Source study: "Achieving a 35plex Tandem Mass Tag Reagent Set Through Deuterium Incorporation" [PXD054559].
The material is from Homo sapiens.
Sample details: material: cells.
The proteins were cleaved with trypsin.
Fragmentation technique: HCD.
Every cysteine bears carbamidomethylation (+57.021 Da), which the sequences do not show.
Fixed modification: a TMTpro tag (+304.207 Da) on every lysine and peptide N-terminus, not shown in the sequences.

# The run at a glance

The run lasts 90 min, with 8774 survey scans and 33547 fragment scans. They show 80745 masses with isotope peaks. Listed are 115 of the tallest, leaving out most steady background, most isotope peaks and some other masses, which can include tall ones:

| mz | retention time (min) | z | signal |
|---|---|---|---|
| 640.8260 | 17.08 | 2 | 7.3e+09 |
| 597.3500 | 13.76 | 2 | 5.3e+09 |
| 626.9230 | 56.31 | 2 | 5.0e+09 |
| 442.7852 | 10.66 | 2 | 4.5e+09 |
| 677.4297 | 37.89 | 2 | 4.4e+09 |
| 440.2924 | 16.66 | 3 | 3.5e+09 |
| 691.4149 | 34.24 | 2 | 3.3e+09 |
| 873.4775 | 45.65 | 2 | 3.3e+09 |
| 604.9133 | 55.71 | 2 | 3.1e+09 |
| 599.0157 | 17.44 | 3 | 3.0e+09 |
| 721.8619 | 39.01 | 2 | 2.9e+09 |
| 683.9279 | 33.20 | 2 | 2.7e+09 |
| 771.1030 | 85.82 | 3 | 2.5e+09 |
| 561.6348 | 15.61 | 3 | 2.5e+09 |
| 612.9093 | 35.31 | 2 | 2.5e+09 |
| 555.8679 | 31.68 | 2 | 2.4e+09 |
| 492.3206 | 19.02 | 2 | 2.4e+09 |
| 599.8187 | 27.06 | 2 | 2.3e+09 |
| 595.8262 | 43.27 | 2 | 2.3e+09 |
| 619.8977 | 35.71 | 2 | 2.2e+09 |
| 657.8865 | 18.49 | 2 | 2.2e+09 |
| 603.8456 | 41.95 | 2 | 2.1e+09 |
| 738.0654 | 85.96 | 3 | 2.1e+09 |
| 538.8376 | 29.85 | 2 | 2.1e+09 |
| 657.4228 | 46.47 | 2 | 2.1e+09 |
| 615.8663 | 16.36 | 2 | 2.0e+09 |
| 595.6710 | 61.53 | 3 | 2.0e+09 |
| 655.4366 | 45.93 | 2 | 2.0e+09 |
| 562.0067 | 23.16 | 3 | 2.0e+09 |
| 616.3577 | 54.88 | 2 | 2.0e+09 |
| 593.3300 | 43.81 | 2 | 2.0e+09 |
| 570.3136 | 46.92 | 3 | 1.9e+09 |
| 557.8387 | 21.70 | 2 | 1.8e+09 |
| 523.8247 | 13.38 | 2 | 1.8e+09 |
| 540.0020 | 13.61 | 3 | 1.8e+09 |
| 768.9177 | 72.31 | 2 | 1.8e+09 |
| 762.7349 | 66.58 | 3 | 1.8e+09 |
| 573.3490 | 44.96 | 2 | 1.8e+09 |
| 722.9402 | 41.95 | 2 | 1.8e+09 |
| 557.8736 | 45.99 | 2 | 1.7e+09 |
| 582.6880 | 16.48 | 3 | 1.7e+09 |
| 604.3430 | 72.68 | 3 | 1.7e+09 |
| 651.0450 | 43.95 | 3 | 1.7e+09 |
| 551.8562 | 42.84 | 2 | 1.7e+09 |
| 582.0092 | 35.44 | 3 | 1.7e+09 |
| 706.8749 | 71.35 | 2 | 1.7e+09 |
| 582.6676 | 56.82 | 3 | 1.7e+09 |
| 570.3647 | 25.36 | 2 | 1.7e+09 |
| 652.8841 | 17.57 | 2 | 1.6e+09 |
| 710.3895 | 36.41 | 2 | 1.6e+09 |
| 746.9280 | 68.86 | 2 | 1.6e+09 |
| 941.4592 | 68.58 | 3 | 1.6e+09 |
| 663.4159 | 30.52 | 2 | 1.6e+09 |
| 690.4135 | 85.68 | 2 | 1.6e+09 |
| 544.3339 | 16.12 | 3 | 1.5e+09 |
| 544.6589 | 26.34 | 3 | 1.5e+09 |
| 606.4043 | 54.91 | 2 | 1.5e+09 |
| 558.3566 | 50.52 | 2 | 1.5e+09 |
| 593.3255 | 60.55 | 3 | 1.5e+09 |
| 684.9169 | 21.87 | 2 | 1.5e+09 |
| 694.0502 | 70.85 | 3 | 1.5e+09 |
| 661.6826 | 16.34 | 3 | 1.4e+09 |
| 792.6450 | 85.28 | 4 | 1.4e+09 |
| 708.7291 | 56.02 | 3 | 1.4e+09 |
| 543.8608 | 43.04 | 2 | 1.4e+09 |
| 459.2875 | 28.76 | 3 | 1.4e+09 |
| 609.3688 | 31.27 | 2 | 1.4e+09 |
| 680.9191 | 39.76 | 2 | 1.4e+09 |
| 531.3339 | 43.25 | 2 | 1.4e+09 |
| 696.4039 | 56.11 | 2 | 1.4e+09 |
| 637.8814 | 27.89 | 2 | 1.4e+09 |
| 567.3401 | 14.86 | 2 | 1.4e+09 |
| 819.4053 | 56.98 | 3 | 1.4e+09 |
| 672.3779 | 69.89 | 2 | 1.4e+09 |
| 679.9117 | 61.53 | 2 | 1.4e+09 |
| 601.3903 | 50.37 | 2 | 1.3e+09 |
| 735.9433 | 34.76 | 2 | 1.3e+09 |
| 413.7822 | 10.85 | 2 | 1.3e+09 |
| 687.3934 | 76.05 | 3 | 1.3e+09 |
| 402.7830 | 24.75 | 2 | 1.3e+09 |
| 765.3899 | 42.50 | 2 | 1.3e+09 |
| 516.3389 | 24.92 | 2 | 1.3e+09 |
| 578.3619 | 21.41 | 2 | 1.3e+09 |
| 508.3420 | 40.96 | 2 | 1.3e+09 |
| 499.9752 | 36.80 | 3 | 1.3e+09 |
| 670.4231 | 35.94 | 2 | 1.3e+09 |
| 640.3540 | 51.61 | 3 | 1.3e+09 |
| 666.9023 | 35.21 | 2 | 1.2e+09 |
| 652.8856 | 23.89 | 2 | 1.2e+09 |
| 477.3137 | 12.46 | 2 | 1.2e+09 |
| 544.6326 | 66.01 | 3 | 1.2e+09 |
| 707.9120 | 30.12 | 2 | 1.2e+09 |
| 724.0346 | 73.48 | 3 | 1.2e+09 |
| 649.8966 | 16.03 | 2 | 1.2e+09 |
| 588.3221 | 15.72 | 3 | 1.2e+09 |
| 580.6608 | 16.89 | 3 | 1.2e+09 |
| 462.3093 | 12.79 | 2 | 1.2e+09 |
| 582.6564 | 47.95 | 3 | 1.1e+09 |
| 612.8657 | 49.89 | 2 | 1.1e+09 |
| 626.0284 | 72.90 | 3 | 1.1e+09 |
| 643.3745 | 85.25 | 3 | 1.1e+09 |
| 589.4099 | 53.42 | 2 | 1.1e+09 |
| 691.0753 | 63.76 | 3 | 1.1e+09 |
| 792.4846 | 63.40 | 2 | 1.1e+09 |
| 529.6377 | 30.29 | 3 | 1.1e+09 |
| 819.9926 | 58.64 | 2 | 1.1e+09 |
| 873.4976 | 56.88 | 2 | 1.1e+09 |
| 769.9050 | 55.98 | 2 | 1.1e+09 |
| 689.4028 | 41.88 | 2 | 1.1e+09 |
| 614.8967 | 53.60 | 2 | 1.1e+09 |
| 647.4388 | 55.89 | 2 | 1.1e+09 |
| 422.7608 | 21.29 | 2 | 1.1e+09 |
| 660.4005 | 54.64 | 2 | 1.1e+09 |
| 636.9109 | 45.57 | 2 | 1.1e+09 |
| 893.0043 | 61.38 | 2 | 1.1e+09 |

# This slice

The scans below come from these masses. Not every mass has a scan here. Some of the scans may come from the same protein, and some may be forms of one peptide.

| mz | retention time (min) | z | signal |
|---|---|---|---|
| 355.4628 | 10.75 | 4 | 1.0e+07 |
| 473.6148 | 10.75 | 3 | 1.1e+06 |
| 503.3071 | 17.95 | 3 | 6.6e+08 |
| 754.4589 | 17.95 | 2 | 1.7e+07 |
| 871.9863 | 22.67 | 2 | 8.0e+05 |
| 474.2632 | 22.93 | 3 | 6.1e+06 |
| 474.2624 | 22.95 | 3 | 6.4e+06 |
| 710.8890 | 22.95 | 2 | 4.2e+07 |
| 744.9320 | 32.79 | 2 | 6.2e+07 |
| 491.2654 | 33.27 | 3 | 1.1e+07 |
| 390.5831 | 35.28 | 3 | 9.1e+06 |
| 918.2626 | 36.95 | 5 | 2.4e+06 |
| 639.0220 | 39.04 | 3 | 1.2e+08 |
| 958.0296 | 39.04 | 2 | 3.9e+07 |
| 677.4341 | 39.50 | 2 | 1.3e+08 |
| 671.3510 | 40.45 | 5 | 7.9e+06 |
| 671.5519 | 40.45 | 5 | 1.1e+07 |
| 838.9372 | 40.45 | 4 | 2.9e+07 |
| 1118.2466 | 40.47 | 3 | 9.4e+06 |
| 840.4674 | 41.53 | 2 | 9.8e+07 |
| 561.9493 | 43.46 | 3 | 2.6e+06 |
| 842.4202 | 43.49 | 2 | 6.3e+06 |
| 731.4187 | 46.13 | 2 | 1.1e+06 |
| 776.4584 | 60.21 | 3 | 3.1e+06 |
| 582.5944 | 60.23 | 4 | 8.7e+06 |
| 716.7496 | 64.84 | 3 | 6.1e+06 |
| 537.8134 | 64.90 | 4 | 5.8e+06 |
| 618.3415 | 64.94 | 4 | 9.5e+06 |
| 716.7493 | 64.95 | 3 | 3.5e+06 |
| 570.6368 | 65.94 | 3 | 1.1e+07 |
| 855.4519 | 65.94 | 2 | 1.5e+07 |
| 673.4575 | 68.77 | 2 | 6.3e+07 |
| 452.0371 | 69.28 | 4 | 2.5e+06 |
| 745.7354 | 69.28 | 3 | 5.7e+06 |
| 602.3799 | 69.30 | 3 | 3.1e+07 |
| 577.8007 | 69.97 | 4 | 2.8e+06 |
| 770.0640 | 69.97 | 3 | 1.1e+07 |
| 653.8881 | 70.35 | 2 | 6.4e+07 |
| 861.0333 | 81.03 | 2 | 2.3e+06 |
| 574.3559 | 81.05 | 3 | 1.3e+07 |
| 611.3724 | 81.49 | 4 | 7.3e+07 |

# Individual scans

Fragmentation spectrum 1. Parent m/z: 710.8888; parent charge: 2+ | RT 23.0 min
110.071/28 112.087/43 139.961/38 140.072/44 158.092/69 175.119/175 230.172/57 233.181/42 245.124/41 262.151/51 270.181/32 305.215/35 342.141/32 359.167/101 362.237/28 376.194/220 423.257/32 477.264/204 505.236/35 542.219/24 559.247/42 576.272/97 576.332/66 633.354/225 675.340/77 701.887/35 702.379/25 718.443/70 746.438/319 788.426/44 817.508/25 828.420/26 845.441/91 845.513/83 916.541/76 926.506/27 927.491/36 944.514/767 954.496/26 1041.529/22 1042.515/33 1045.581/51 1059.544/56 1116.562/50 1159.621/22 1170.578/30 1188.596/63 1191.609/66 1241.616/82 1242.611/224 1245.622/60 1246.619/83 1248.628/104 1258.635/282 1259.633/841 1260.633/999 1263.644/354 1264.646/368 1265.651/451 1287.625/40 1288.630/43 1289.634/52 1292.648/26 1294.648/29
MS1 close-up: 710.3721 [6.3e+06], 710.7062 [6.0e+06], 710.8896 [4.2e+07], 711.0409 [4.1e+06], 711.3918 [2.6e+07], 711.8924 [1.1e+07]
Candidates, best first:
1) GDVGLVAENSR [0.99]
Source protein: DNA ligase 1 (LIG1, P18858)
Interpreted peaks: 112.087 is imm R-NH3, 158.092 is y1-NH3, 175.119 is y1, 245.124 is y2-NH3, 262.151 is y2, 270.181 is internal VGL, 305.215 is intact tag, 359.167 is y3-NH3, 362.237 is b1, 376.194 is y3, 477.264 is b2, 505.236 is y4, 559.247 is y5-NH3, 576.272 is y5, 576.332 is b3, 633.354 is b4, 675.340 is y6, 701.887 is parent-H2O++, 702.379 is parent-NH3++, 718.443 is a5, 746.438 is b5, 788.426 is y7, 817.508 is a6, 828.420 is y8-NH3, 845.441 is y8, 845.513 is b6, 916.541 is b7, 926.506 is y9-H2O, 927.491 is y9-NH3, 944.514 is y9, 1041.529 is y10-H2O, 1042.515 is y10-NH3, 1045.581 is b8, 1059.544 is y10, 1159.621 is b9

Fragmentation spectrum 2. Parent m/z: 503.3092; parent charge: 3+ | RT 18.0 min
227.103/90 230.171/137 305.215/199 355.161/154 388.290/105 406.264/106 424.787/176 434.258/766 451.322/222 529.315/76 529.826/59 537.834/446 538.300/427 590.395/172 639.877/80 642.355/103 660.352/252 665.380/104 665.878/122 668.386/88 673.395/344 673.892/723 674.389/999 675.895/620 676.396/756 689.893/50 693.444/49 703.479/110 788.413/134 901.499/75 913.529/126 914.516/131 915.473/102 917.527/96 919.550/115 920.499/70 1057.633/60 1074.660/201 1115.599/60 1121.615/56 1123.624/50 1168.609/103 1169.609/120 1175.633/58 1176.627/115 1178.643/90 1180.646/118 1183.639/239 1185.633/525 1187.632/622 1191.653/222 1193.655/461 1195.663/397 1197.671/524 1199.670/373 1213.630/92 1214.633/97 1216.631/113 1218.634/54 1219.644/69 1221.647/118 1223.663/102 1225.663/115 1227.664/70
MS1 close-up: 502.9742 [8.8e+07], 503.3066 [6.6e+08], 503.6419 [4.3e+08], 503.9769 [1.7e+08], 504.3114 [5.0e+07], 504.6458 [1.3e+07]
Candidates, best first:
1) EPEQLRK [0.98]
Source protein: Heterogeneous nuclear ribonucleoprotein A1 (HNRNPA1, P09651) (or a close relative)
Interpreted peaks: 305.215 is intact tag, 355.161 is internal PEQ, 406.264 is a1, 424.787 is y4++, 434.258 is b1, 451.322 is y1, 537.834 is y6++, 590.395 is y2-NH3, 660.352 is b3, 703.479 is y3-NH3, 788.413 is b4, 901.499 is b5, 1057.633 is y6-NH3, 1074.660 is y6

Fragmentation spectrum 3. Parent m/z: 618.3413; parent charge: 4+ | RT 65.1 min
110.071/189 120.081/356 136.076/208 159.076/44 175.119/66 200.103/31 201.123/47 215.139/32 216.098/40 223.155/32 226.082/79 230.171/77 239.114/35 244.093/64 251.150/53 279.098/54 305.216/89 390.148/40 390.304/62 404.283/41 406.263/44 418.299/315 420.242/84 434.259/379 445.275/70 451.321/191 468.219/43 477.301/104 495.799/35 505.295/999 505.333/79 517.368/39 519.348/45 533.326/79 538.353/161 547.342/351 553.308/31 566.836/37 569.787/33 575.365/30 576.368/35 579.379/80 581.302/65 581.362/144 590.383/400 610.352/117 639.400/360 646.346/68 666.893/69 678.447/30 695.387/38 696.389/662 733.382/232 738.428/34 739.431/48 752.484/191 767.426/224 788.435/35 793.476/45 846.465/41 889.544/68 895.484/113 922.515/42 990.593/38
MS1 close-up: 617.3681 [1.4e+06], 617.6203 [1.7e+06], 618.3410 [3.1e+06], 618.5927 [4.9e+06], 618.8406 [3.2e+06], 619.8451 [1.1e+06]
Candidates, best first:
1) IYDAQNELSAATHLTSK [0.99]
Source protein: DCC-interacting protein 13-alpha (APPL1, Q9UKG1)
Interpreted peaks: 110.071 is imm H, 136.076 is imm Y, 159.076 is internal SA, 200.103 is internal AQ, 201.123 is internal LS, 215.139 is internal LT, 216.098 is internal NE-CO, 223.155 is internal HL-CO, 226.082 is internal NE-H2O, 239.114 is internal TH, 244.093 is internal NE, 251.150 is internal HL, 279.098 is internal YD, 305.216 is intact tag, 390.304 is a1, 418.299 is b1, 445.275 is y5++, 451.321 is y1, 495.799 is y6++, 538.353 is y2, 566.836 is y8++, 581.362 is b2, 610.352 is y9++, 639.400 is y3, 666.893 is y10++, 696.389 is b3, 739.431 is a4, 752.484 is y4, 767.426 is b4, 788.435 is y12++, 889.544 is y5, 895.484 is b5, 990.593 is y6

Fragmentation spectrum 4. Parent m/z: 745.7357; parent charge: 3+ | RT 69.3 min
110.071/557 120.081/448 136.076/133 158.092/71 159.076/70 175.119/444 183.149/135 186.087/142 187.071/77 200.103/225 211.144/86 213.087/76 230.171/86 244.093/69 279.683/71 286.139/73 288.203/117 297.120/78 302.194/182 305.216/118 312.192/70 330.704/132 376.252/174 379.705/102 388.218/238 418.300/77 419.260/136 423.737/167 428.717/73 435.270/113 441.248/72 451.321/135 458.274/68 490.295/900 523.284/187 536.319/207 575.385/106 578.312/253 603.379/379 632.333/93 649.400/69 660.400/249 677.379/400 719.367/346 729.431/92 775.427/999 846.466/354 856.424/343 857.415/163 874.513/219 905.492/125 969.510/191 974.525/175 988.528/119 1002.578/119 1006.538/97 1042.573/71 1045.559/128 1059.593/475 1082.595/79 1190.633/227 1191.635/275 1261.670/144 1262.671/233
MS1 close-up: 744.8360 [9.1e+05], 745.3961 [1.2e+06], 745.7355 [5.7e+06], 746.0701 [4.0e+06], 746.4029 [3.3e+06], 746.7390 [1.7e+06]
Candidates, best first:
1) ANIGDAQAMGQQPITFLR [0.99]
Source protein: Alanine aminotransferase 2 (GPT2, Q8TD30)
Interpreted peaks: 120.081 is imm F, 158.092 is y1-NH3, 159.076 is internal DA-CO, 175.119 is y1, 183.149 is internal PI-CO, 186.087 is internal GQ, 187.071 is internal DA, 200.103 is internal AQ, 211.144 is internal PI, 244.093 is internal GDA, 286.139 is internal IGD, 288.203 is y2, 305.216 is intact tag, 312.192 is internal PIT, 376.252 is b1, 435.270 is y3, 490.295 is b2, 536.319 is y4, 575.385 is a3, 603.379 is b3, 649.400 is y5, 660.400 is b4, 729.431 is y6-NH3, 775.427 is b5, 846.466 is b6, 874.513 is y7, 974.525 is b7, 1002.578 is y8, 1042.573 is y9-NH3, 1045.559 is b8, 1059.593 is y9, 1190.633 is y10, 1191.635 is y10 isotope, 1261.670 is y11

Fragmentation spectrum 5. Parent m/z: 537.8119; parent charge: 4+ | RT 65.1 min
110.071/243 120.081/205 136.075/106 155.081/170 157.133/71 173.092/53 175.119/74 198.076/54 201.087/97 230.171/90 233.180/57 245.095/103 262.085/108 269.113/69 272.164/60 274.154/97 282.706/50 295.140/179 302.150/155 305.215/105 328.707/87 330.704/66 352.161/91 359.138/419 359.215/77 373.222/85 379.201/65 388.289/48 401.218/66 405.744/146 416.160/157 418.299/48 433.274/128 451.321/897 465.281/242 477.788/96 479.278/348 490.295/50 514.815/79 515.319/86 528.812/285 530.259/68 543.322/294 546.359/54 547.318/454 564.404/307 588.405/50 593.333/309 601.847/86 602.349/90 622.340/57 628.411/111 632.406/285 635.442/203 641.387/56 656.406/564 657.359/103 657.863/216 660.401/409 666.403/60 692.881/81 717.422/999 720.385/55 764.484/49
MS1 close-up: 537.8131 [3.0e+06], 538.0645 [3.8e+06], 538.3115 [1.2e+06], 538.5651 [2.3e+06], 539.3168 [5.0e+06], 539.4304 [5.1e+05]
Candidates, best first:
1) THLPGFVEQAEALK [0.99]
Source protein: Peroxiredoxin-5, mitochondrial (PRDX5, P30044)
Interpreted peaks: 110.071 is imm H, 120.081 is imm F, 155.081 is internal PG, 173.092 is internal AE-CO, 201.087 is internal AE, 272.164 is b2++, 282.706 is y2++, 302.150 is internal PGF, 305.215 is intact tag, 328.707 is b3++, 401.218 is internal PGFV, 405.744 is b5++, 451.321 is y1, 479.278 is b6++, 528.812 is b7++, 530.259 is internal PGFVE, 543.322 is b2, 564.404 is y2, 593.333 is b8++, 628.411 is a3, 635.442 is y3, 656.406 is b3, 657.359 is b9++, 692.881 is b10++, 764.484 is y4

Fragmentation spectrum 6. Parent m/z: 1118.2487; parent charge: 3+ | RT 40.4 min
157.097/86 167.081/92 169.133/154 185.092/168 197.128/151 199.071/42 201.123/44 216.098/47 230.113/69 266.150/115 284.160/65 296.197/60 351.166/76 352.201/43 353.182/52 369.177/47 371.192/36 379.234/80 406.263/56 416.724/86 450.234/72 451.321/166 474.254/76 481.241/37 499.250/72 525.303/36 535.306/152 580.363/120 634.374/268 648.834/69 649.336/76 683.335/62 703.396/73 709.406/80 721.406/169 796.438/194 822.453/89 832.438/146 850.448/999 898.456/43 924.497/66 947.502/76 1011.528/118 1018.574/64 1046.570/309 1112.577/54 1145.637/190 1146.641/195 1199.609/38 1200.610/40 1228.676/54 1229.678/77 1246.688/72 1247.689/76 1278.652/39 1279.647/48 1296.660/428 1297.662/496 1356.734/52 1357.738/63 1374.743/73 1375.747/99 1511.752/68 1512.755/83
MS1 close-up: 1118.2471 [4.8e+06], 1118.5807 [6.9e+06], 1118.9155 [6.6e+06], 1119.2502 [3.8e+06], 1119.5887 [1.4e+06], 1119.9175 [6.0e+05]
Candidates, best first:
1) TEVSEPVVTQPSPSVSQPSTSQSEEK [0.99]
Source protein: AN1-type zinc finger protein 5 (ZFAND5, O76080)
Interpreted peaks: 157.097 is internal PS-CO, 167.081 is internal PS-H2O, 169.133 is internal PV-CO, 185.092 is internal PS, 197.128 is internal PV, 201.123 is internal VT, 216.098 is internal SQ, 230.113 is internal TQ, 266.150 is internal PSV-H2O, 284.160 is internal PSV, 296.197 is internal PVV, 369.177 is internal PSPS, 371.192 is internal SPSV, 406.263 is b1, 451.321 is y1, 499.250 is internal PSVSQ, 525.303 is internal PVVTQ, 535.306 is b2, 580.363 is y2, 634.374 is b3, 648.834 is y9++, 649.336 is y9++ isotope, 703.396 is b4-H2O, 709.406 is y3, 721.406 is b4, 796.438 is y4, 822.453 is a5, 832.438 is b5-H2O, 850.448 is b5, 924.497 is y5, 947.502 is b6, 1011.528 is y6, 1018.574 is a7, 1046.570 is b7, 1112.577 is y7, 1145.637 is b8, 1146.641 is b8 isotope, 1199.609 is y8, 1200.610 is y8 isotope, 1228.676 is b9-H2O, 1229.678 is b9-H2O isotope, 1246.688 is b9, 1247.689 is b9 isotope, 1278.652 is y9-H2O, 1279.647 is y9-H2O isotope, 1296.660 is y9, 1297.662 is y9 isotope, 1356.734 is b10-H2O, 1357.738 is b10-H2O isotope, 1374.743 is b10, 1375.747 is b10 isotope, 1511.752 is y11, 1512.755 is y11 isotope

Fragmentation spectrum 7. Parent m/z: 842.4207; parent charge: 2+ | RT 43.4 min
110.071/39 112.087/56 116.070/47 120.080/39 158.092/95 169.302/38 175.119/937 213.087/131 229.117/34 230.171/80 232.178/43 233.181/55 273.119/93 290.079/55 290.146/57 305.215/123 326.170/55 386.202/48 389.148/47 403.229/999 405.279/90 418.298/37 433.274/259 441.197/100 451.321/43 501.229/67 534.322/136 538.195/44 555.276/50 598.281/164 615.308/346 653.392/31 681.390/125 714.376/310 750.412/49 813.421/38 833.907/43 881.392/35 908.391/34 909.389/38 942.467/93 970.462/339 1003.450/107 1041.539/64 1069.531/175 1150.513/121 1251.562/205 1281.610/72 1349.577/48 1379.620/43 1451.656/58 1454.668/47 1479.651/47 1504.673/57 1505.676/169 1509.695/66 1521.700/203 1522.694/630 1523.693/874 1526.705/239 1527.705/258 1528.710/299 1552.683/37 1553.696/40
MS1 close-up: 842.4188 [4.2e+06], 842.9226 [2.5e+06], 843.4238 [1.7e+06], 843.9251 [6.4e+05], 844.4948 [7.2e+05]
Candidates, best first:
1) QTFCEVPDLDR [0.99]
Source protein: DNA ligase 1 (LIG1, P18858)
Interpreted peaks: 112.087 is imm R-NH3, 120.080 is imm F, 158.092 is y1-NH3, 175.119 is y1, 213.087 is internal PD, 229.117 is internal EV, 273.119 is y2-NH3, 290.079 is internal CE, 290.146 is y2, 305.215 is intact tag, 326.170 is internal EVP, 386.202 is y3-NH3, 389.148 is internal CEV, 403.229 is y3, 405.279 is a1, 433.274 is b1, 441.197 is internal EVPD, 501.229 is y4-NH3, 534.322 is b2, 538.195 is internal TFCE, 598.281 is y5-NH3, 615.308 is y5, 653.392 is a3, 681.390 is b3, 714.376 is y6, 833.907 is parent-NH3++, 942.467 is a5, 970.462 is b5, 1003.450 is y8, 1041.539 is a6, 1069.531 is b6, 1150.513 is y9, 1251.562 is y10, 1281.610 is b8

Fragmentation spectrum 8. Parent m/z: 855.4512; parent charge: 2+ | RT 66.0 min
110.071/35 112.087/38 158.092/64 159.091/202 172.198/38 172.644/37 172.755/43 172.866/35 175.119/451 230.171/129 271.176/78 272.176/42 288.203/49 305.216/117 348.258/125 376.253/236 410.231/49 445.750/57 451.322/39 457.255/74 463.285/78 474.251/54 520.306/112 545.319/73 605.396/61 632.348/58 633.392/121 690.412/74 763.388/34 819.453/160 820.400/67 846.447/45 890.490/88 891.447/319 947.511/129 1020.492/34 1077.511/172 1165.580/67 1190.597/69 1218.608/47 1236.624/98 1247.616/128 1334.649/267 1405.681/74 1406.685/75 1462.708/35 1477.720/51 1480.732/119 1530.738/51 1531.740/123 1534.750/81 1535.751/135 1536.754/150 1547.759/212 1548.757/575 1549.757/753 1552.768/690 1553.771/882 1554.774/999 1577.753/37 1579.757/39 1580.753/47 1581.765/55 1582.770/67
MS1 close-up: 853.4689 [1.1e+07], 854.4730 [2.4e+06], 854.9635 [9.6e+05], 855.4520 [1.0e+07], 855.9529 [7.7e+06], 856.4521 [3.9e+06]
Candidates, best first:
1) ASGLGEAGMSAWLR [0.99]
Source protein: Phosphatidylinositol 3,4,5-trisphosphate 5-phosphatase 2 (INPPL1, O15357)
Interpreted peaks: 112.087 is imm R-NH3, 158.092 is y1-NH3, 159.091 is imm W, 175.119 is y1, 271.176 is y2-NH3, 288.203 is y2, 305.216 is intact tag, 348.258 is a1, 376.253 is b1, 457.255 is y3-NH3, 463.285 is b2, 520.306 is b3, 545.319 is y4, 605.396 is a4, 632.348 is y5, 633.392 is b4, 690.412 is b5, 763.388 is y6, 819.453 is b6, 820.400 is y7, 846.447 is parent-H2O++, 890.490 is b7, 891.447 is y8, 947.511 is b8, 1020.492 is y9, 1077.511 is y10, 1165.580 is b10, 1190.597 is y11, 1218.608 is b11-H2O, 1236.624 is b11, 1247.616 is y12, 1334.649 is y13

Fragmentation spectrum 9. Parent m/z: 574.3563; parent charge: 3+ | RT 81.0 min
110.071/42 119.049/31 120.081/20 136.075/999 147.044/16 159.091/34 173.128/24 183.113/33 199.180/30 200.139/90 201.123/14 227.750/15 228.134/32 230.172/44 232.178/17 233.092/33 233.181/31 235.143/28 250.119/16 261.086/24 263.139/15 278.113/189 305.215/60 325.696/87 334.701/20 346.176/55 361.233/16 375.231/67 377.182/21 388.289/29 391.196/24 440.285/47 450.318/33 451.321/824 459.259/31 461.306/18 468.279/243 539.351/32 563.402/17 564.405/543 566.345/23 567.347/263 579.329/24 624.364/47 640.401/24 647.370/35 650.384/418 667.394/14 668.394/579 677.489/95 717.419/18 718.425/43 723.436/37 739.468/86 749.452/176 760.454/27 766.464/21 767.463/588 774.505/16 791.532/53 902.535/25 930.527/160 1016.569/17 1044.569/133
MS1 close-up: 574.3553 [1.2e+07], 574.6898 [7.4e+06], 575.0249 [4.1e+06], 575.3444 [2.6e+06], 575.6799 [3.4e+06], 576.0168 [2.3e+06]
Candidates, best first:
1) YVTVYNLIK [0.99]
Source protein: Ubiquitin carboxyl-terminal hydrolase 8 (USP8, P40818)
Interpreted peaks: 136.075 is imm Y, 173.128 is internal VT-CO, 183.113 is internal VT-H2O, 200.139 is internal NL-CO, 201.123 is internal VT, 228.134 is internal NL, 235.143 is internal VY-CO, 250.119 is internal YN-CO, 263.139 is internal VY, 278.113 is internal YN, 305.215 is intact tag, 377.182 is internal VYN, 391.196 is internal YNL, 440.285 is a1, 451.321 is y1, 468.279 is b1, 539.351 is a2, 564.405 is y2, 567.347 is b2, 640.401 is a3, 650.384 is b3-H2O, 668.394 is b3, 677.489 is y3, 739.468 is a4, 749.452 is b4-H2O, 767.463 is b4, 774.505 is y4-NH3, 791.532 is y4, 902.535 is a5, 930.527 is b5, 1016.569 is a6, 1044.569 is b6

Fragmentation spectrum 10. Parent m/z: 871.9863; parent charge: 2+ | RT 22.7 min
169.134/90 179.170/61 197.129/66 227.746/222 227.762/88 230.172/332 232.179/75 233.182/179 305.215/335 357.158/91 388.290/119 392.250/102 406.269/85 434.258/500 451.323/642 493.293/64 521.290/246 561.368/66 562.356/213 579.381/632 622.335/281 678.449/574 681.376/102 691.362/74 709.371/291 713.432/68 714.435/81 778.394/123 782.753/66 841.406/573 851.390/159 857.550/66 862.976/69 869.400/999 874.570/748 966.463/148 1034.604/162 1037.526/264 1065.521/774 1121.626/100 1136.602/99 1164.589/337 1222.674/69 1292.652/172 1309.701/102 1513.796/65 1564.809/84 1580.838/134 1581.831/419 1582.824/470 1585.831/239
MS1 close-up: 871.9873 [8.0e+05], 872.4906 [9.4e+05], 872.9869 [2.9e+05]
Candidates, best first:
1) ESTSCPVVQK [0.99]
Source protein: Nucleolar protein 11 (NOL11, Q9H8H0)
Interpreted peaks: 169.134 is internal PV-CO, 197.129 is internal PV, 305.215 is intact tag, 357.158 is internal CPV, 406.269 is a1, 434.258 is b1, 451.323 is y1, 493.293 is a2, 521.290 is b2, 561.368 is y2-H2O, 562.356 is y2-NH3, 579.381 is y2, 622.335 is b3, 678.449 is y3, 681.376 is a4, 691.362 is b4-H2O, 709.371 is b4, 841.406 is a5, 851.390 is b5-H2O, 857.550 is y5-NH3, 862.976 is parent-H2O++, 869.400 is b5, 874.570 is y5, 966.463 is b6, 1034.604 is y6, 1037.526 is a7, 1065.521 is b7, 1121.626 is y7, 1136.602 is a8, 1164.589 is b8, 1222.674 is y8, 1292.652 is b9, 1309.701 is y9

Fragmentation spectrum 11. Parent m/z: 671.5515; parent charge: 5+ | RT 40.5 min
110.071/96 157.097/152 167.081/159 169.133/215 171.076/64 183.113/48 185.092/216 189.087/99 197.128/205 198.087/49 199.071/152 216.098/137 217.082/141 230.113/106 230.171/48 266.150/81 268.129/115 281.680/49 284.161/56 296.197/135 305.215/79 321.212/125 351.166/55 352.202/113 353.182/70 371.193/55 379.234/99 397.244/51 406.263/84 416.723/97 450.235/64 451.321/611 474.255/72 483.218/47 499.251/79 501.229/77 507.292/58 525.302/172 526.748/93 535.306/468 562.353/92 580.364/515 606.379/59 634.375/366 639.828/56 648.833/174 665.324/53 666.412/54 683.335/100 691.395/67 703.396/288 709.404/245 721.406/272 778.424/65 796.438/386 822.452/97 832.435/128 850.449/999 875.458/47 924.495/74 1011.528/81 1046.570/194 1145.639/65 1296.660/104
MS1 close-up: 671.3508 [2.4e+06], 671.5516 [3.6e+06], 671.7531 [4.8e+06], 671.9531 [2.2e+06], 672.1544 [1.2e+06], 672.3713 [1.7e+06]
Candidates, best first:
1) TEVSEPVVTQPSPSVSQPSTSQSEEK via the M+1 peak [0.95]
Source protein: AN1-type zinc finger protein 5 (ZFAND5, O76080)
Interpreted peaks: 157.097 is internal PS-CO, 167.081 is internal PS-H2O, 169.133 is internal PV-CO, 171.076 is internal ST-H2O, 185.092 is internal PS, 189.087 is internal ST, 197.128 is internal PV, 198.087 is internal SQ-H2O, 199.071 is internal SE-H2O, 216.098 is internal SQ, 217.082 is internal SE, 230.113 is internal TQ, 266.150 is internal PSV-H2O, 281.680 is y2-H2O++, 284.161 is internal PSV, 296.197 is internal PVV, 305.215 is intact tag, 371.193 is internal SPSV, 397.244 is internal PVVT, 406.263 is b1, 451.321 is y1, 499.251 is internal PSVSQ, 501.229 is internal PSTSQ, 525.302 is internal PVVTQ, 535.306 is b2, 562.353 is y2-H2O, 580.364 is y2, 606.379 is a3, 634.375 is b3, 639.828 is y9-H2O++, 648.833 is y9++, 691.395 is y3-H2O, 703.396 is b4-H2O, 709.404 is y3, 721.406 is b4, 778.424 is y4-H2O, 796.438 is y4, 822.452 is a5, 832.435 is b5-H2O, 850.449 is b5, 924.495 is y5, 1011.528 is y6, 1046.570 is b7, 1145.639 is b8, 1296.660 is y9

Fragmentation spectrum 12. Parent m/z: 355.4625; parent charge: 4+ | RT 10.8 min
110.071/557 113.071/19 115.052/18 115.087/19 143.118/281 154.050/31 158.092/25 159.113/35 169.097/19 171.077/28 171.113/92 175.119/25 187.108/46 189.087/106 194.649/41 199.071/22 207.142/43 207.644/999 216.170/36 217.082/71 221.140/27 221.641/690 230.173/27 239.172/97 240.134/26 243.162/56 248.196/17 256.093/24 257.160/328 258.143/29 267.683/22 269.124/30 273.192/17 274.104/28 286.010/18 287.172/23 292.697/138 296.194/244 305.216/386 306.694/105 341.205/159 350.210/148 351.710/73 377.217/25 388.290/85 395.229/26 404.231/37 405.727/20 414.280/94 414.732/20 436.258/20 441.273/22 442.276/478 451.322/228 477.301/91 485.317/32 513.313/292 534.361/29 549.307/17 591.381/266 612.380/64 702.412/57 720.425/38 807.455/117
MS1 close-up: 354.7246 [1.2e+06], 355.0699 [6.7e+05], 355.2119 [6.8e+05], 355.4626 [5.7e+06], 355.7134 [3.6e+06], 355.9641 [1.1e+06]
Candidates, best first:
1) HAVSEGT(-h2o)K [0.90]
Source protein: Histone H2B type 3-B (H2BC26, Q8N257) (or a close relative)
Interpreted peaks: 110.071 is imm H, 143.118 is internal AV-CO, 159.113 is internal VS-CO, 169.097 is internal VS-H2O, 171.113 is internal AV, 187.108 is internal VS, 189.087 is internal SE-CO, 199.071 is internal SE-H2O, 217.082 is internal SE, 221.641 is b1++, 240.134 is internal AVS-H2O, 256.093 is internal SEG-H2O, 257.160 is b2++, 258.143 is internal AVS, 267.683 is y2++, 274.104 is internal SEG, 296.194 is y3++, 305.216 is intact tag, 306.694 is b3++, 341.205 is b4-H2O++, 350.210 is b4++, 351.710 is y4-H2O++, 395.229 is y5-H2O++, 404.231 is y5++, 405.727 is b5-H2O++, 414.280 is a1, 414.732 is b5++, 442.276 is b1, 451.322 is y1, 485.317 is a2, 513.313 is b2, 534.361 is y2, 591.381 is y3, 612.380 is b3, 702.412 is y4-H2O, 720.425 is y4, 807.455 is y5

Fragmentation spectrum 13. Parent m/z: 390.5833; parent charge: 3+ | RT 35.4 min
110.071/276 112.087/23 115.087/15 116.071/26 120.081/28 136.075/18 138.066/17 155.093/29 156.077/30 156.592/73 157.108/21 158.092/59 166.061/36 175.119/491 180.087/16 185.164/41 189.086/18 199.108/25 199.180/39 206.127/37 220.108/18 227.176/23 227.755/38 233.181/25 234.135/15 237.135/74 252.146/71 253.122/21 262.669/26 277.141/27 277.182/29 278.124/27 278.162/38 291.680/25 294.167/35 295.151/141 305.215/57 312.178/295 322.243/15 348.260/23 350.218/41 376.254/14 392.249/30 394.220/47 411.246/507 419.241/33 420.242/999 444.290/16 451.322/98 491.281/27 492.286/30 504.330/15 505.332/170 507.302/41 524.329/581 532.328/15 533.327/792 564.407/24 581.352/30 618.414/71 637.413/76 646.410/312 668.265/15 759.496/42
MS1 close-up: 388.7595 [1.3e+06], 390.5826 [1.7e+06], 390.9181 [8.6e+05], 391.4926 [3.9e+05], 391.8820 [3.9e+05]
Candidates, best first:
1) DLLLVHR [0.50]
2) DILLVHR [0.50]
I/L variants: identical fragment masses.
Source protein: E3 ubiquitin-protein ligase HACE1 (HACE1, Q8IYU2) (or a close relative)
Interpreted peaks (first sequence): 110.071 is imm H, 112.087 is imm R-NH3, 156.592 is y2++, 157.108 is y1-H2O, 158.092 is y1-NH3, 175.119 is y1, 199.180 is internal LL-CO, 206.127 is y3++, 227.176 is internal LL, 237.135 is internal VH, 262.669 is y4++, 294.167 is y2-H2O, 295.151 is y2-NH3, 305.215 is intact tag, 312.178 is y2, 350.218 is internal LVH, 392.249 is a1, 394.220 is y3-NH3, 411.246 is y3, 420.242 is b1, 505.332 is a2, 507.302 is y4-NH3, 524.329 is y4, 533.327 is b2, 618.414 is a3, 637.413 is y5, 646.410 is b3, 759.496 is b4

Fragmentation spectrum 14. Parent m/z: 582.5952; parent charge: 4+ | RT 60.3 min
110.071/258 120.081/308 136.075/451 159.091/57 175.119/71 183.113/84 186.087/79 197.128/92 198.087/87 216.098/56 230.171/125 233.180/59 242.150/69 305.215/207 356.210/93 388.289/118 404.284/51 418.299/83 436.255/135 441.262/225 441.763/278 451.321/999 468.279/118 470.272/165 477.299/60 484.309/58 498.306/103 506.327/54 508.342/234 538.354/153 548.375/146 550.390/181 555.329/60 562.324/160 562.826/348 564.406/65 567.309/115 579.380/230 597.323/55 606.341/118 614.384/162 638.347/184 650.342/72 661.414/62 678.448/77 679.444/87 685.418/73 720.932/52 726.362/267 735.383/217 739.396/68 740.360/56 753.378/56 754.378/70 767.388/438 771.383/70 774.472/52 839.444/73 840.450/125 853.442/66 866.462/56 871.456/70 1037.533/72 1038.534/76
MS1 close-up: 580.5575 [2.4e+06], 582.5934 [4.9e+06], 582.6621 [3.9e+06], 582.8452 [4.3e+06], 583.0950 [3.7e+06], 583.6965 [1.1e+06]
Candidates, best first:
1) HPTALGLEVGQEIQVK [0.90]
Source protein: Polyribonucleotide nucleotidyltransferase 1, mitochondrial (PNPT1, Q8TCS8)
Interpreted peaks: 110.071 is imm H, 242.150 is internal ALG, 305.215 is intact tag, 356.210 is b4++, 441.262 is b6++, 451.321 is y1, 550.390 is y2, 562.324 is b8++, 678.448 is y3

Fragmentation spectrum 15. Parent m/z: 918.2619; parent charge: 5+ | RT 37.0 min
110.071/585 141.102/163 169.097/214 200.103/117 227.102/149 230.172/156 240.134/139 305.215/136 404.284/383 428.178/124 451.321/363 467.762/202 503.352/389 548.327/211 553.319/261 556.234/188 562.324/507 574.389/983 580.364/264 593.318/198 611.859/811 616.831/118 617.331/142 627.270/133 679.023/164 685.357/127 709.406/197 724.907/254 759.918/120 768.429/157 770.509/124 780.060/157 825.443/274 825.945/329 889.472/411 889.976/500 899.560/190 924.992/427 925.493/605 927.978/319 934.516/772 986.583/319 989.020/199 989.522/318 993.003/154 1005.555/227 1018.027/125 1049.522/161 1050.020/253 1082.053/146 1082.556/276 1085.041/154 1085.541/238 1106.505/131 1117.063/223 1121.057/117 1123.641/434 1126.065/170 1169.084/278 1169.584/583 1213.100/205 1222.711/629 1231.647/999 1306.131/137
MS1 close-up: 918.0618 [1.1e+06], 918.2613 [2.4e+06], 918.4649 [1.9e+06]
Candidates, best first:
1) VVAPVESHVPESNQAQGESPAAN(deam)EGTTVQHPEAPQEEK [0.45]
2) VVAPVESHVPESNQAQ(deam)GESPAANEGTTVQHPEAPQEEK [0.10]
3) VVAPVESHVPESNQAQGESPAANEGTTVQHPEAPQEEK via the M+1 peak [0.05]
4) anything else [0.40]
Source protein: Msx2-interacting protein (SPEN, Q96T58), if the peptide is right
Interpreted peaks (first sequence): 110.071 is imm H, 141.102 is internal AP-CO, 169.097 is internal AP, 200.103 is internal QA, 227.102 is internal PE, 240.134 is internal PAA, 305.215 is intact tag, 404.284 is b1, 428.178 is internal PESN, 451.321 is y1, 467.762 is y5++, 503.352 is b2, 553.319 is b8-H2O++, 556.234 is internal PESNQ, 562.324 is b8++, 574.389 is b3, 580.364 is y2, 611.859 is b9++, 627.270 is internal PESNQA, 709.406 is y3, 724.907 is b11++, 768.429 is b12++, 770.509 is b5, 780.060 is y19+++, 825.443 is b13++, 825.945 is b13++ isotope, 889.472 is b14++, 889.976 is b14++ isotope, 899.560 is b6, 924.992 is b15++, 925.493 is b15++ isotope, 927.978 is y14++, 934.516 is y5, 986.583 is b7, 989.020 is b16++, 989.522 is b16++ isotope, 1005.555 is y6, 1050.020 is y16++, 1082.053 is b18++, 1082.556 is b18++ isotope, 1085.541 is y17++, 1117.063 is b19-NH3++, 1121.057 is y18++, 1123.641 is b8, 1169.584 is y19++, 1213.100 is y20++, 1222.711 is b9, 1231.647 is y8, 1306.131 is y22++

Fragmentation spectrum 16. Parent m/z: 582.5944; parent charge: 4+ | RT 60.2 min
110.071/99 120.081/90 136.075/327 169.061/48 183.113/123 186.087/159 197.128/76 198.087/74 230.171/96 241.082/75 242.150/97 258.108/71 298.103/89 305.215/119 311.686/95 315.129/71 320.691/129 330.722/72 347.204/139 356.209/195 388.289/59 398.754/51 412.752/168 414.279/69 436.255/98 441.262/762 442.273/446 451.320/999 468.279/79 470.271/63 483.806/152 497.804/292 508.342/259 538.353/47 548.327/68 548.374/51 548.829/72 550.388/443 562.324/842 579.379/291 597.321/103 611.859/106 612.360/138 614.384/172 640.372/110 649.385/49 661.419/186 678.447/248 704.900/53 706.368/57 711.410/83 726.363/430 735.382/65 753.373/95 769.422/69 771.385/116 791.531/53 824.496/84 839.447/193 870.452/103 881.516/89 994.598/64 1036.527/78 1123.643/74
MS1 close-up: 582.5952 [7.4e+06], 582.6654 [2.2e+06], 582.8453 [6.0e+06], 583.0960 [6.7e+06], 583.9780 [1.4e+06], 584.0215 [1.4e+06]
The same precursor as scan 14 and at about the same time. Shared peaks include scan 14's b4++, b6++, b8++, y1, y2 and y3.
Candidates, best first:
1) HPTALGLEVGQEIQVK [0.99]
Source protein: Polyribonucleotide nucleotidyltransferase 1, mitochondrial (PNPT1, Q8TCS8)
Interpreted peaks: 110.071 is imm H, 186.087 is internal GQ, 242.150 is internal IQ, 258.108 is internal QE, 305.215 is intact tag, 311.686 is b3-H2O++, 315.129 is internal GQE, 320.691 is b3++, 347.204 is b4-H2O++, 356.209 is b4++, 412.752 is b5++, 414.279 is a1, 441.262 is b6++, 442.273 is b1, 451.320 is y1, 497.804 is b7++, 550.388 is y2, 562.324 is b8++, 611.859 is b9++, 612.360 is b9++ isotope, 640.372 is b3, 661.419 is y3-NH3, 678.447 is y3, 711.410 is b4, 791.531 is y4, 824.496 is b5, 881.516 is b6, 994.598 is b7, 1123.643 is b8

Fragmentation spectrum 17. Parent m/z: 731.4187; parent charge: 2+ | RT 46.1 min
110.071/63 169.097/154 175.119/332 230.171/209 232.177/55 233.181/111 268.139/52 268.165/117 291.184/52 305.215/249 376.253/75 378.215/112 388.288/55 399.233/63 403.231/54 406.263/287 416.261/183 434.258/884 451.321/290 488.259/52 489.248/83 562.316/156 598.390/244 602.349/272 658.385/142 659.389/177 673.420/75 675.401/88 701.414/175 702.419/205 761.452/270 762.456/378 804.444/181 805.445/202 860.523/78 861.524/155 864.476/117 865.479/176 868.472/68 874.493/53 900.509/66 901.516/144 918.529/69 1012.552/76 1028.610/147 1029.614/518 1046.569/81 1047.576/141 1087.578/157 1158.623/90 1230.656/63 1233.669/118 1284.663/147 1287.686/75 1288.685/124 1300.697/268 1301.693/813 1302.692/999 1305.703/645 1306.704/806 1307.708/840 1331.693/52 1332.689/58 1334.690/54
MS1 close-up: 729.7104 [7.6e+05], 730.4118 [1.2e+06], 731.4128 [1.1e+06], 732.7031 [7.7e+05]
Candidates, best first:
1) AGEIELELQR [0.90]
Source protein: Alanine aminotransferase 2 (GPT2, Q8TD30)
Interpreted peaks: 175.119 is y1, 305.215 is intact tag, 376.253 is b1, 399.233 is y3-NH3, 416.261 is y3, 562.316 is b3, 658.385 is y5, 675.401 is b4, 804.444 is b5, 900.509 is y7, 1046.569 is b7

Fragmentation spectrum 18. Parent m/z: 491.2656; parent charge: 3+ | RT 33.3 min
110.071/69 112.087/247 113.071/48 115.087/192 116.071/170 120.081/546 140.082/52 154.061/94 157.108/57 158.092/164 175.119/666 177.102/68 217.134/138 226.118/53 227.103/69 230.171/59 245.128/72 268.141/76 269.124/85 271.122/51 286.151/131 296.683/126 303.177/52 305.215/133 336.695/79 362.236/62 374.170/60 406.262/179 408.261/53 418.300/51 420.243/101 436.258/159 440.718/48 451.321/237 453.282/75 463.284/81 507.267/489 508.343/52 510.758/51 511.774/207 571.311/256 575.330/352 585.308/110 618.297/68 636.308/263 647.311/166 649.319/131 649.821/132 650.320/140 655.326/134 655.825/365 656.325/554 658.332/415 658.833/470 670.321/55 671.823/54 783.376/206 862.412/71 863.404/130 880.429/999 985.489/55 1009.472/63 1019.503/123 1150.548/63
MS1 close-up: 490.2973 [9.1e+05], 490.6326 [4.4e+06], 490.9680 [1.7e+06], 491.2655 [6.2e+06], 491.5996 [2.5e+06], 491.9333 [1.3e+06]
Candidates, best first:
1) MRPFEGFQR [0.99]
Source protein: Heterogeneous nuclear ribonucleoprotein U-like protein 1 (HNRNPUL1, Q9BUJ2)
Interpreted peaks: 112.087 is imm R-NH3, 120.081 is imm F, 157.108 is y1-H2O, 158.092 is y1-NH3, 175.119 is y1, 217.134 is internal PF-CO, 245.128 is internal PF, 286.151 is y2-NH3, 296.683 is b2++, 303.177 is y2, 305.215 is intact tag, 336.695 is b3-NH3++, 374.170 is internal PFE, 408.261 is a1, 436.258 is b1, 440.718 is y7++, 507.267 is y4, 511.774 is b6++, 575.330 is b2-NH3, 585.308 is b7++, 618.297 is y5-H2O, 636.308 is y5, 783.376 is y6, 862.412 is y7-H2O, 863.404 is y7-NH3, 880.429 is y7, 1019.503 is y8-NH3

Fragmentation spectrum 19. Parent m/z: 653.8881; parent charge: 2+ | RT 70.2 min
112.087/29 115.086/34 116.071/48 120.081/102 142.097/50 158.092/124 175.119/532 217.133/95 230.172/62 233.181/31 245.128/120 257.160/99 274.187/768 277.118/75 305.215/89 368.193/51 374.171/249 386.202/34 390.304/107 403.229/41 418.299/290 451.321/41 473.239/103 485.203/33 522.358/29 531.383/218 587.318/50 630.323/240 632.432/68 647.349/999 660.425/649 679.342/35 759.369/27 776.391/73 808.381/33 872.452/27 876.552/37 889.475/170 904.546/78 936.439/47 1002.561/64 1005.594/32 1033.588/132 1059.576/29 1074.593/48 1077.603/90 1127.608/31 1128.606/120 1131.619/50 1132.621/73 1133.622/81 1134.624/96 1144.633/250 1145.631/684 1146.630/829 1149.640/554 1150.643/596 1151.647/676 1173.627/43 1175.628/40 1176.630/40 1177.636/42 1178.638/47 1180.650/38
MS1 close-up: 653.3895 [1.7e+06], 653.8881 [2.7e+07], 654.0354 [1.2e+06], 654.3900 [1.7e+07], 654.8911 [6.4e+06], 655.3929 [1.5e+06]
Candidates, best first:
1) LLEPFEVR [0.99]
Source protein: Protein THEM6 (THEM6, Q8WUY1)
Interpreted peaks: 112.087 is imm R-NH3, 120.081 is imm F, 158.092 is y1-NH3, 175.119 is y1, 217.133 is internal PF-CO, 245.128 is internal PF, 257.160 is y2-NH3, 274.187 is y2, 277.118 is internal FE, 305.215 is intact tag, 374.171 is internal EPF, 386.202 is y3-NH3, 390.304 is a1, 403.229 is y3, 418.299 is b1, 473.239 is internal PFEV, 531.383 is b2, 630.323 is y5-NH3, 632.432 is a3, 647.349 is y5, 660.425 is b3, 759.369 is y6-NH3, 776.391 is y6, 872.452 is y7-NH3, 876.552 is a5, 889.475 is y7, 904.546 is b5, 1005.594 is a6, 1033.588 is b6

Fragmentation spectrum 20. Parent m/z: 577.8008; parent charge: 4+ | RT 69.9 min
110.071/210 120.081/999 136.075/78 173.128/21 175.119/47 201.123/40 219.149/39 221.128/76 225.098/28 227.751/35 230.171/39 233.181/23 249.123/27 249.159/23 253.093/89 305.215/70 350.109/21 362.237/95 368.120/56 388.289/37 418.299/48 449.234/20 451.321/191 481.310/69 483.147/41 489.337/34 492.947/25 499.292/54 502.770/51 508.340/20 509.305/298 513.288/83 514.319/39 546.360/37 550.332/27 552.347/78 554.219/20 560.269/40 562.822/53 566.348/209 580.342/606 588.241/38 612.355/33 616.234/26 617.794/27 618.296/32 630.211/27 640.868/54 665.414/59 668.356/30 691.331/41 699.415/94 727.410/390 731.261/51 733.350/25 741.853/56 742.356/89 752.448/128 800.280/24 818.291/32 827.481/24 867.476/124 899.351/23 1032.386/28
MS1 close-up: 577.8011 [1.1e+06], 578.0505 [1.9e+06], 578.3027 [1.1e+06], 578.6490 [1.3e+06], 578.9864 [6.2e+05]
Candidates, best first:
1) GFAFVTFDDHDSVDK [0.99]
Source protein: Heterogeneous nuclear ribonucleoprotein A1 (HNRNPA1, P09651) (or a close relative)
Interpreted peaks: 110.071 is imm H, 120.081 is imm F, 173.128 is internal VT-CO, 201.123 is internal VT, 221.128 is internal TF-CO, 225.098 is internal DH-CO, 249.123 is internal TF, 253.093 is internal DH, 305.215 is intact tag, 362.237 is b1, 368.120 is internal DDH, 451.321 is y1, 481.310 is a2, 483.147 is internal DDHD, 502.770 is y6++, 509.305 is b2, 552.347 is a3, 566.348 is y2, 580.342 is b3, 617.794 is y8++, 618.296 is y8++ isotope, 665.414 is y3, 691.331 is y9++, 699.415 is a4, 727.410 is b4, 741.853 is y10++, 742.356 is y10++ isotope, 752.448 is y4, 867.476 is y5

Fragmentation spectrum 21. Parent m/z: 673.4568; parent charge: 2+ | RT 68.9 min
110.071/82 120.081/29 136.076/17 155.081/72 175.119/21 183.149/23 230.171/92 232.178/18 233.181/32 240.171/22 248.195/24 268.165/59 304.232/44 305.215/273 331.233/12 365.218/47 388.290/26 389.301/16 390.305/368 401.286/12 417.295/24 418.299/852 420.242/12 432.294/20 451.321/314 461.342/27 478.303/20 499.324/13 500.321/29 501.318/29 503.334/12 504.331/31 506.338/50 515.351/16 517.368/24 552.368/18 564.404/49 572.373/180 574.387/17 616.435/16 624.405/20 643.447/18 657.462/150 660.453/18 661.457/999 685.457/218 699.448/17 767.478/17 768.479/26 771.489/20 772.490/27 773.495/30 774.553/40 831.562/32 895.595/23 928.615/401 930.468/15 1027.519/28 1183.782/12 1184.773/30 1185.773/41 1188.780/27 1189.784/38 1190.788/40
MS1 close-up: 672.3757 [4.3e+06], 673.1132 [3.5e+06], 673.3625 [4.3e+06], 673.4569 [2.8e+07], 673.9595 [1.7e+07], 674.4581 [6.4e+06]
Candidates, best first:
1) LPGIPIK [0.95]
Source protein: Polyribonucleotide nucleotidyltransferase 1, mitochondrial (PNPT1, Q8TCS8)
Interpreted peaks: 155.081 is internal PG, 268.165 is internal PGI, 305.215 is intact tag, 365.218 is internal PGIP, 390.305 is a1, 418.299 is b1, 451.321 is y1, 478.303 is internal PGIPI, 515.351 is b2, 564.404 is y2, 572.373 is b3, 643.447 is y3-H2O, 657.462 is a4, 661.457 is y3, 685.457 is b4, 831.562 is y5, 895.595 is b6, 928.615 is y6

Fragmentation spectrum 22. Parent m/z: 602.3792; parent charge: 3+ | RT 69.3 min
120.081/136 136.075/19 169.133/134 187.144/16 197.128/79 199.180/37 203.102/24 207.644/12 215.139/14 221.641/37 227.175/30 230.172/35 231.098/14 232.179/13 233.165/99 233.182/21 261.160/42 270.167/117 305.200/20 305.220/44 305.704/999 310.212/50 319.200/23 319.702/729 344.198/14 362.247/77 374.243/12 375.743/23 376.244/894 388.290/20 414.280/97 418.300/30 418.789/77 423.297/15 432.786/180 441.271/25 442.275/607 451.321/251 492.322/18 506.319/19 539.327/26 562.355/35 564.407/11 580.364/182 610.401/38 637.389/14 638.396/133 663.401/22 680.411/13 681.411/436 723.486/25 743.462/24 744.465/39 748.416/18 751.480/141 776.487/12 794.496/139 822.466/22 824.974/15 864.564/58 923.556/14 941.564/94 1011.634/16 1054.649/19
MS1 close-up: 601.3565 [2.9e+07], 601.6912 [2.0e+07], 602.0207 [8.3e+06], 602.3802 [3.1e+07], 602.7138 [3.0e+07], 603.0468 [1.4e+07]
Candidates, best first:
1) HPVLIFITEK [0.99]
Source protein: Nucleolar protein 11 (NOL11, Q9H8H0)
Interpreted peaks: 120.081 is imm F, 169.133 is internal PV-CO, 187.144 is internal IT-CO, 197.128 is internal PV, 199.180 is internal LI-CO, 203.102 is internal TE-CO, 215.139 is internal IT, 221.641 is b1++, 227.175 is internal LI, 231.098 is internal TE, 261.160 is b2-H2O++, 270.167 is b2++, 310.212 is internal PVL, 319.702 is b3++, 374.243 is internal LIF, 376.244 is b4++, 414.280 is a1, 423.297 is internal PVLI, 432.786 is b5++, 442.275 is b1, 451.321 is y1, 506.319 is b6++, 539.327 is b2, 562.355 is y2-H2O, 580.364 is y2, 610.401 is a3, 638.396 is b3, 663.401 is y3-H2O, 681.411 is y3, 723.486 is a4, 751.480 is b4, 776.487 is y4-H2O, 794.496 is y4, 864.564 is b5, 923.556 is y5-H2O, 941.564 is y5, 1011.634 is b6, 1054.649 is y6

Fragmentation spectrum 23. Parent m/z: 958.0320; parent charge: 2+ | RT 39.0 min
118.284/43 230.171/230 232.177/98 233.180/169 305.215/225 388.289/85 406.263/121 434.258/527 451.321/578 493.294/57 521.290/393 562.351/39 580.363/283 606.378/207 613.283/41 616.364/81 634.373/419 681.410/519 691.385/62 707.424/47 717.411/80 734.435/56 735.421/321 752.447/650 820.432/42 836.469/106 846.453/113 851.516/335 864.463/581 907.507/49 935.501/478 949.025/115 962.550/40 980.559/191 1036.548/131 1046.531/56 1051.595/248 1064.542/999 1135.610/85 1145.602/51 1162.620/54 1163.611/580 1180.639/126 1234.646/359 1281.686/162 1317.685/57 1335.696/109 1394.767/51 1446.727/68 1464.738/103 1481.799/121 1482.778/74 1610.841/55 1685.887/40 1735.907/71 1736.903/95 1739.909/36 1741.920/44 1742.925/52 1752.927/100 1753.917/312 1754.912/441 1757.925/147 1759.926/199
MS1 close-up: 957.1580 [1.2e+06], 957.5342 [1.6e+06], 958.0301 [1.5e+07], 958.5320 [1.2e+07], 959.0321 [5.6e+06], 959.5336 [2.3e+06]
Candidates, best first:
1) ESLTEAEVATEK [0.99]
Source protein: DNA ligase 1 (LIG1, P18858)
Interpreted peaks: 305.215 is intact tag, 406.263 is a1, 434.258 is b1, 451.321 is y1, 493.294 is a2, 521.290 is b2, 562.351 is y2-H2O, 580.363 is y2, 606.378 is a3, 616.364 is b3-H2O, 634.373 is b3, 681.410 is y3, 707.424 is a4, 717.411 is b4-H2O, 734.435 is y4-H2O, 735.421 is b4, 752.447 is y4, 836.469 is a5, 846.453 is b5-H2O, 851.516 is y5, 864.463 is b5, 907.507 is a6, 935.501 is b6, 949.025 is parent-H2O++, 962.550 is y6-H2O, 980.559 is y6, 1036.548 is a7, 1046.531 is b7-H2O, 1051.595 is y7, 1064.542 is b7, 1135.610 is a8, 1145.602 is b8-H2O, 1162.620 is y8-H2O, 1163.611 is b8, 1180.639 is y8, 1234.646 is b9, 1281.686 is y9, 1317.685 is b10-H2O, 1335.696 is b10, 1394.767 is y10, 1446.727 is b11-H2O, 1464.738 is b11, 1481.799 is y11

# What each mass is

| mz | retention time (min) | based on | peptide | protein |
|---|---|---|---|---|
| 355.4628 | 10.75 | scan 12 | HAVSEGT(-h2o)K | H2BC26 (or a close relative) |
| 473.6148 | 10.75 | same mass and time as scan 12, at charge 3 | HAVSEGT(-h2o)K | H2BC26 (or a close relative) |
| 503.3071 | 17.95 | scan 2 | EPEQLRK | HNRNPA1 (or a close relative) |
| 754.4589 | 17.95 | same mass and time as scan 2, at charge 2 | EPEQLRK | HNRNPA1 (or a close relative) |
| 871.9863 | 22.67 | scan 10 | ESTSCPVVQK | NOL11 |
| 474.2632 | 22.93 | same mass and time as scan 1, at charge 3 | GDVGLVAENSR | LIG1 |
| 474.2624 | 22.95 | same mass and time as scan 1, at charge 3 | GDVGLVAENSR | LIG1 |
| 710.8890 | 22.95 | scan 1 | GDVGLVAENSR | LIG1 |
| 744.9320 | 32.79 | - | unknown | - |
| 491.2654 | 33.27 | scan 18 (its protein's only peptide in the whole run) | MRPFEGFQR | HNRNPUL1 (rests on one peptide) |
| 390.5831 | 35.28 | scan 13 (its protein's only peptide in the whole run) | DLLLVHR (I or L uncertain) | HACE1 (or a close relative) (rests on one peptide) |
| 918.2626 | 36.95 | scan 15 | VVAPVESHVPESNQAQGESPAAN(deam)EGTTVQHPEAPQEEK (only a guess) | SPEN, if the peptide is right |
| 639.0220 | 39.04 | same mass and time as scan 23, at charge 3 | ESLTEAEVATEK | LIG1 |
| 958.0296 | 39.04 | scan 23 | ESLTEAEVATEK | LIG1 |
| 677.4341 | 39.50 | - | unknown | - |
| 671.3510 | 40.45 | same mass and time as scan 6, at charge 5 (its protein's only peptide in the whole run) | TEVSEPVVTQPSPSVSQPSTSQSEEK | ZFAND5 (rests on one peptide) |
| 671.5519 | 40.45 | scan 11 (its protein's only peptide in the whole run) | TEVSEPVVTQPSPSVSQPSTSQSEEK via the M+1 peak | ZFAND5 (rests on one peptide) |
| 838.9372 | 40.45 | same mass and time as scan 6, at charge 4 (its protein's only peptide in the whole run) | TEVSEPVVTQPSPSVSQPSTSQSEEK | ZFAND5 (rests on one peptide) |
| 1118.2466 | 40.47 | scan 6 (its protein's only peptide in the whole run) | TEVSEPVVTQPSPSVSQPSTSQSEEK | ZFAND5 (rests on one peptide) |
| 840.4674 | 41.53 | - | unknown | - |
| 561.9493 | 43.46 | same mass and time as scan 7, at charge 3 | QTFCEVPDLDR | LIG1 |
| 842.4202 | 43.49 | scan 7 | QTFCEVPDLDR | LIG1 |
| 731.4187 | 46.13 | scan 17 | AGEIELELQR | GPT2 |
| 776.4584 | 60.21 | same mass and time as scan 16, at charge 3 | HPTALGLEVGQEIQVK | PNPT1 |
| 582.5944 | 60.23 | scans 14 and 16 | HPTALGLEVGQEIQVK | PNPT1 |
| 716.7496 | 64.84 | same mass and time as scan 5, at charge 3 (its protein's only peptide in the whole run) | THLPGFVEQAEALK | PRDX5 (rests on one peptide) |
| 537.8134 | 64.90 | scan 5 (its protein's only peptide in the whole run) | THLPGFVEQAEALK | PRDX5 (rests on one peptide) |
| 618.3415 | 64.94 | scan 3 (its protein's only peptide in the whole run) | IYDAQNELSAATHLTSK | APPL1 (rests on one peptide) |
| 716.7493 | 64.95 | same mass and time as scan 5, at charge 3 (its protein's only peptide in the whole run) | THLPGFVEQAEALK | PRDX5 (rests on one peptide) |
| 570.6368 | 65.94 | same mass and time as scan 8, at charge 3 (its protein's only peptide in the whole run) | ASGLGEAGMSAWLR | INPPL1 (rests on one peptide) |
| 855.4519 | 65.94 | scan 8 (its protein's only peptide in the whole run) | ASGLGEAGMSAWLR | INPPL1 (rests on one peptide) |
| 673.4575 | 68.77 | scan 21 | LPGIPIK | PNPT1 |
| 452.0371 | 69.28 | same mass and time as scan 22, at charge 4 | HPVLIFITEK | NOL11 |
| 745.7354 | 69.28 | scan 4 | ANIGDAQAMGQQPITFLR | GPT2 |
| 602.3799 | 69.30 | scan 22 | HPVLIFITEK | NOL11 |
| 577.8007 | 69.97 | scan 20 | GFAFVTFDDHDSVDK | HNRNPA1 (or a close relative) |
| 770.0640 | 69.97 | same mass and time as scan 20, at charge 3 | GFAFVTFDDHDSVDK | HNRNPA1 (or a close relative) |
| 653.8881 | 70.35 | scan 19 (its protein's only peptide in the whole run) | LLEPFEVR | THEM6 (rests on one peptide) |
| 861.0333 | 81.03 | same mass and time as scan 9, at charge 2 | YVTVYNLIK | USP8 |
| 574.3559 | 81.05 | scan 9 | YVTVYNLIK | USP8 |
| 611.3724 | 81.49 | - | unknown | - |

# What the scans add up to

- Scans 1, 7 and 23: 3 peptides of DNA ligase 1 (LIG1, P18858). These scans cover residues 162-173, 377-387 and 505-515 of its 919 residues.
- Scans 2 and 20: 2 peptides of Heterogeneous nuclear ribonucleoprotein A1 (HNRNPA1, P09651). These scans cover residues 9-15 and 147-161 of its 372 residues. Each could also come from a close relative.
- Scans 4 and 17: 2 peptides of Alanine aminotransferase 2 (GPT2, Q8TD30). These scans cover residues 72-81 and 93-110 of its 523 residues.
- Scans 10 and 22: 2 peptides of Nucleolar protein 11 (NOL11, Q9H8H0). These scans cover residues 164-173 and 574-583 of its 719 residues.
- Scans 14, 16 and 21: 2 peptides of Polyribonucleotide nucleotidyltransferase 1, mitochondrial (PNPT1, Q8TCS8). These scans cover residues 563-569 and 719-734 of its 783 residues.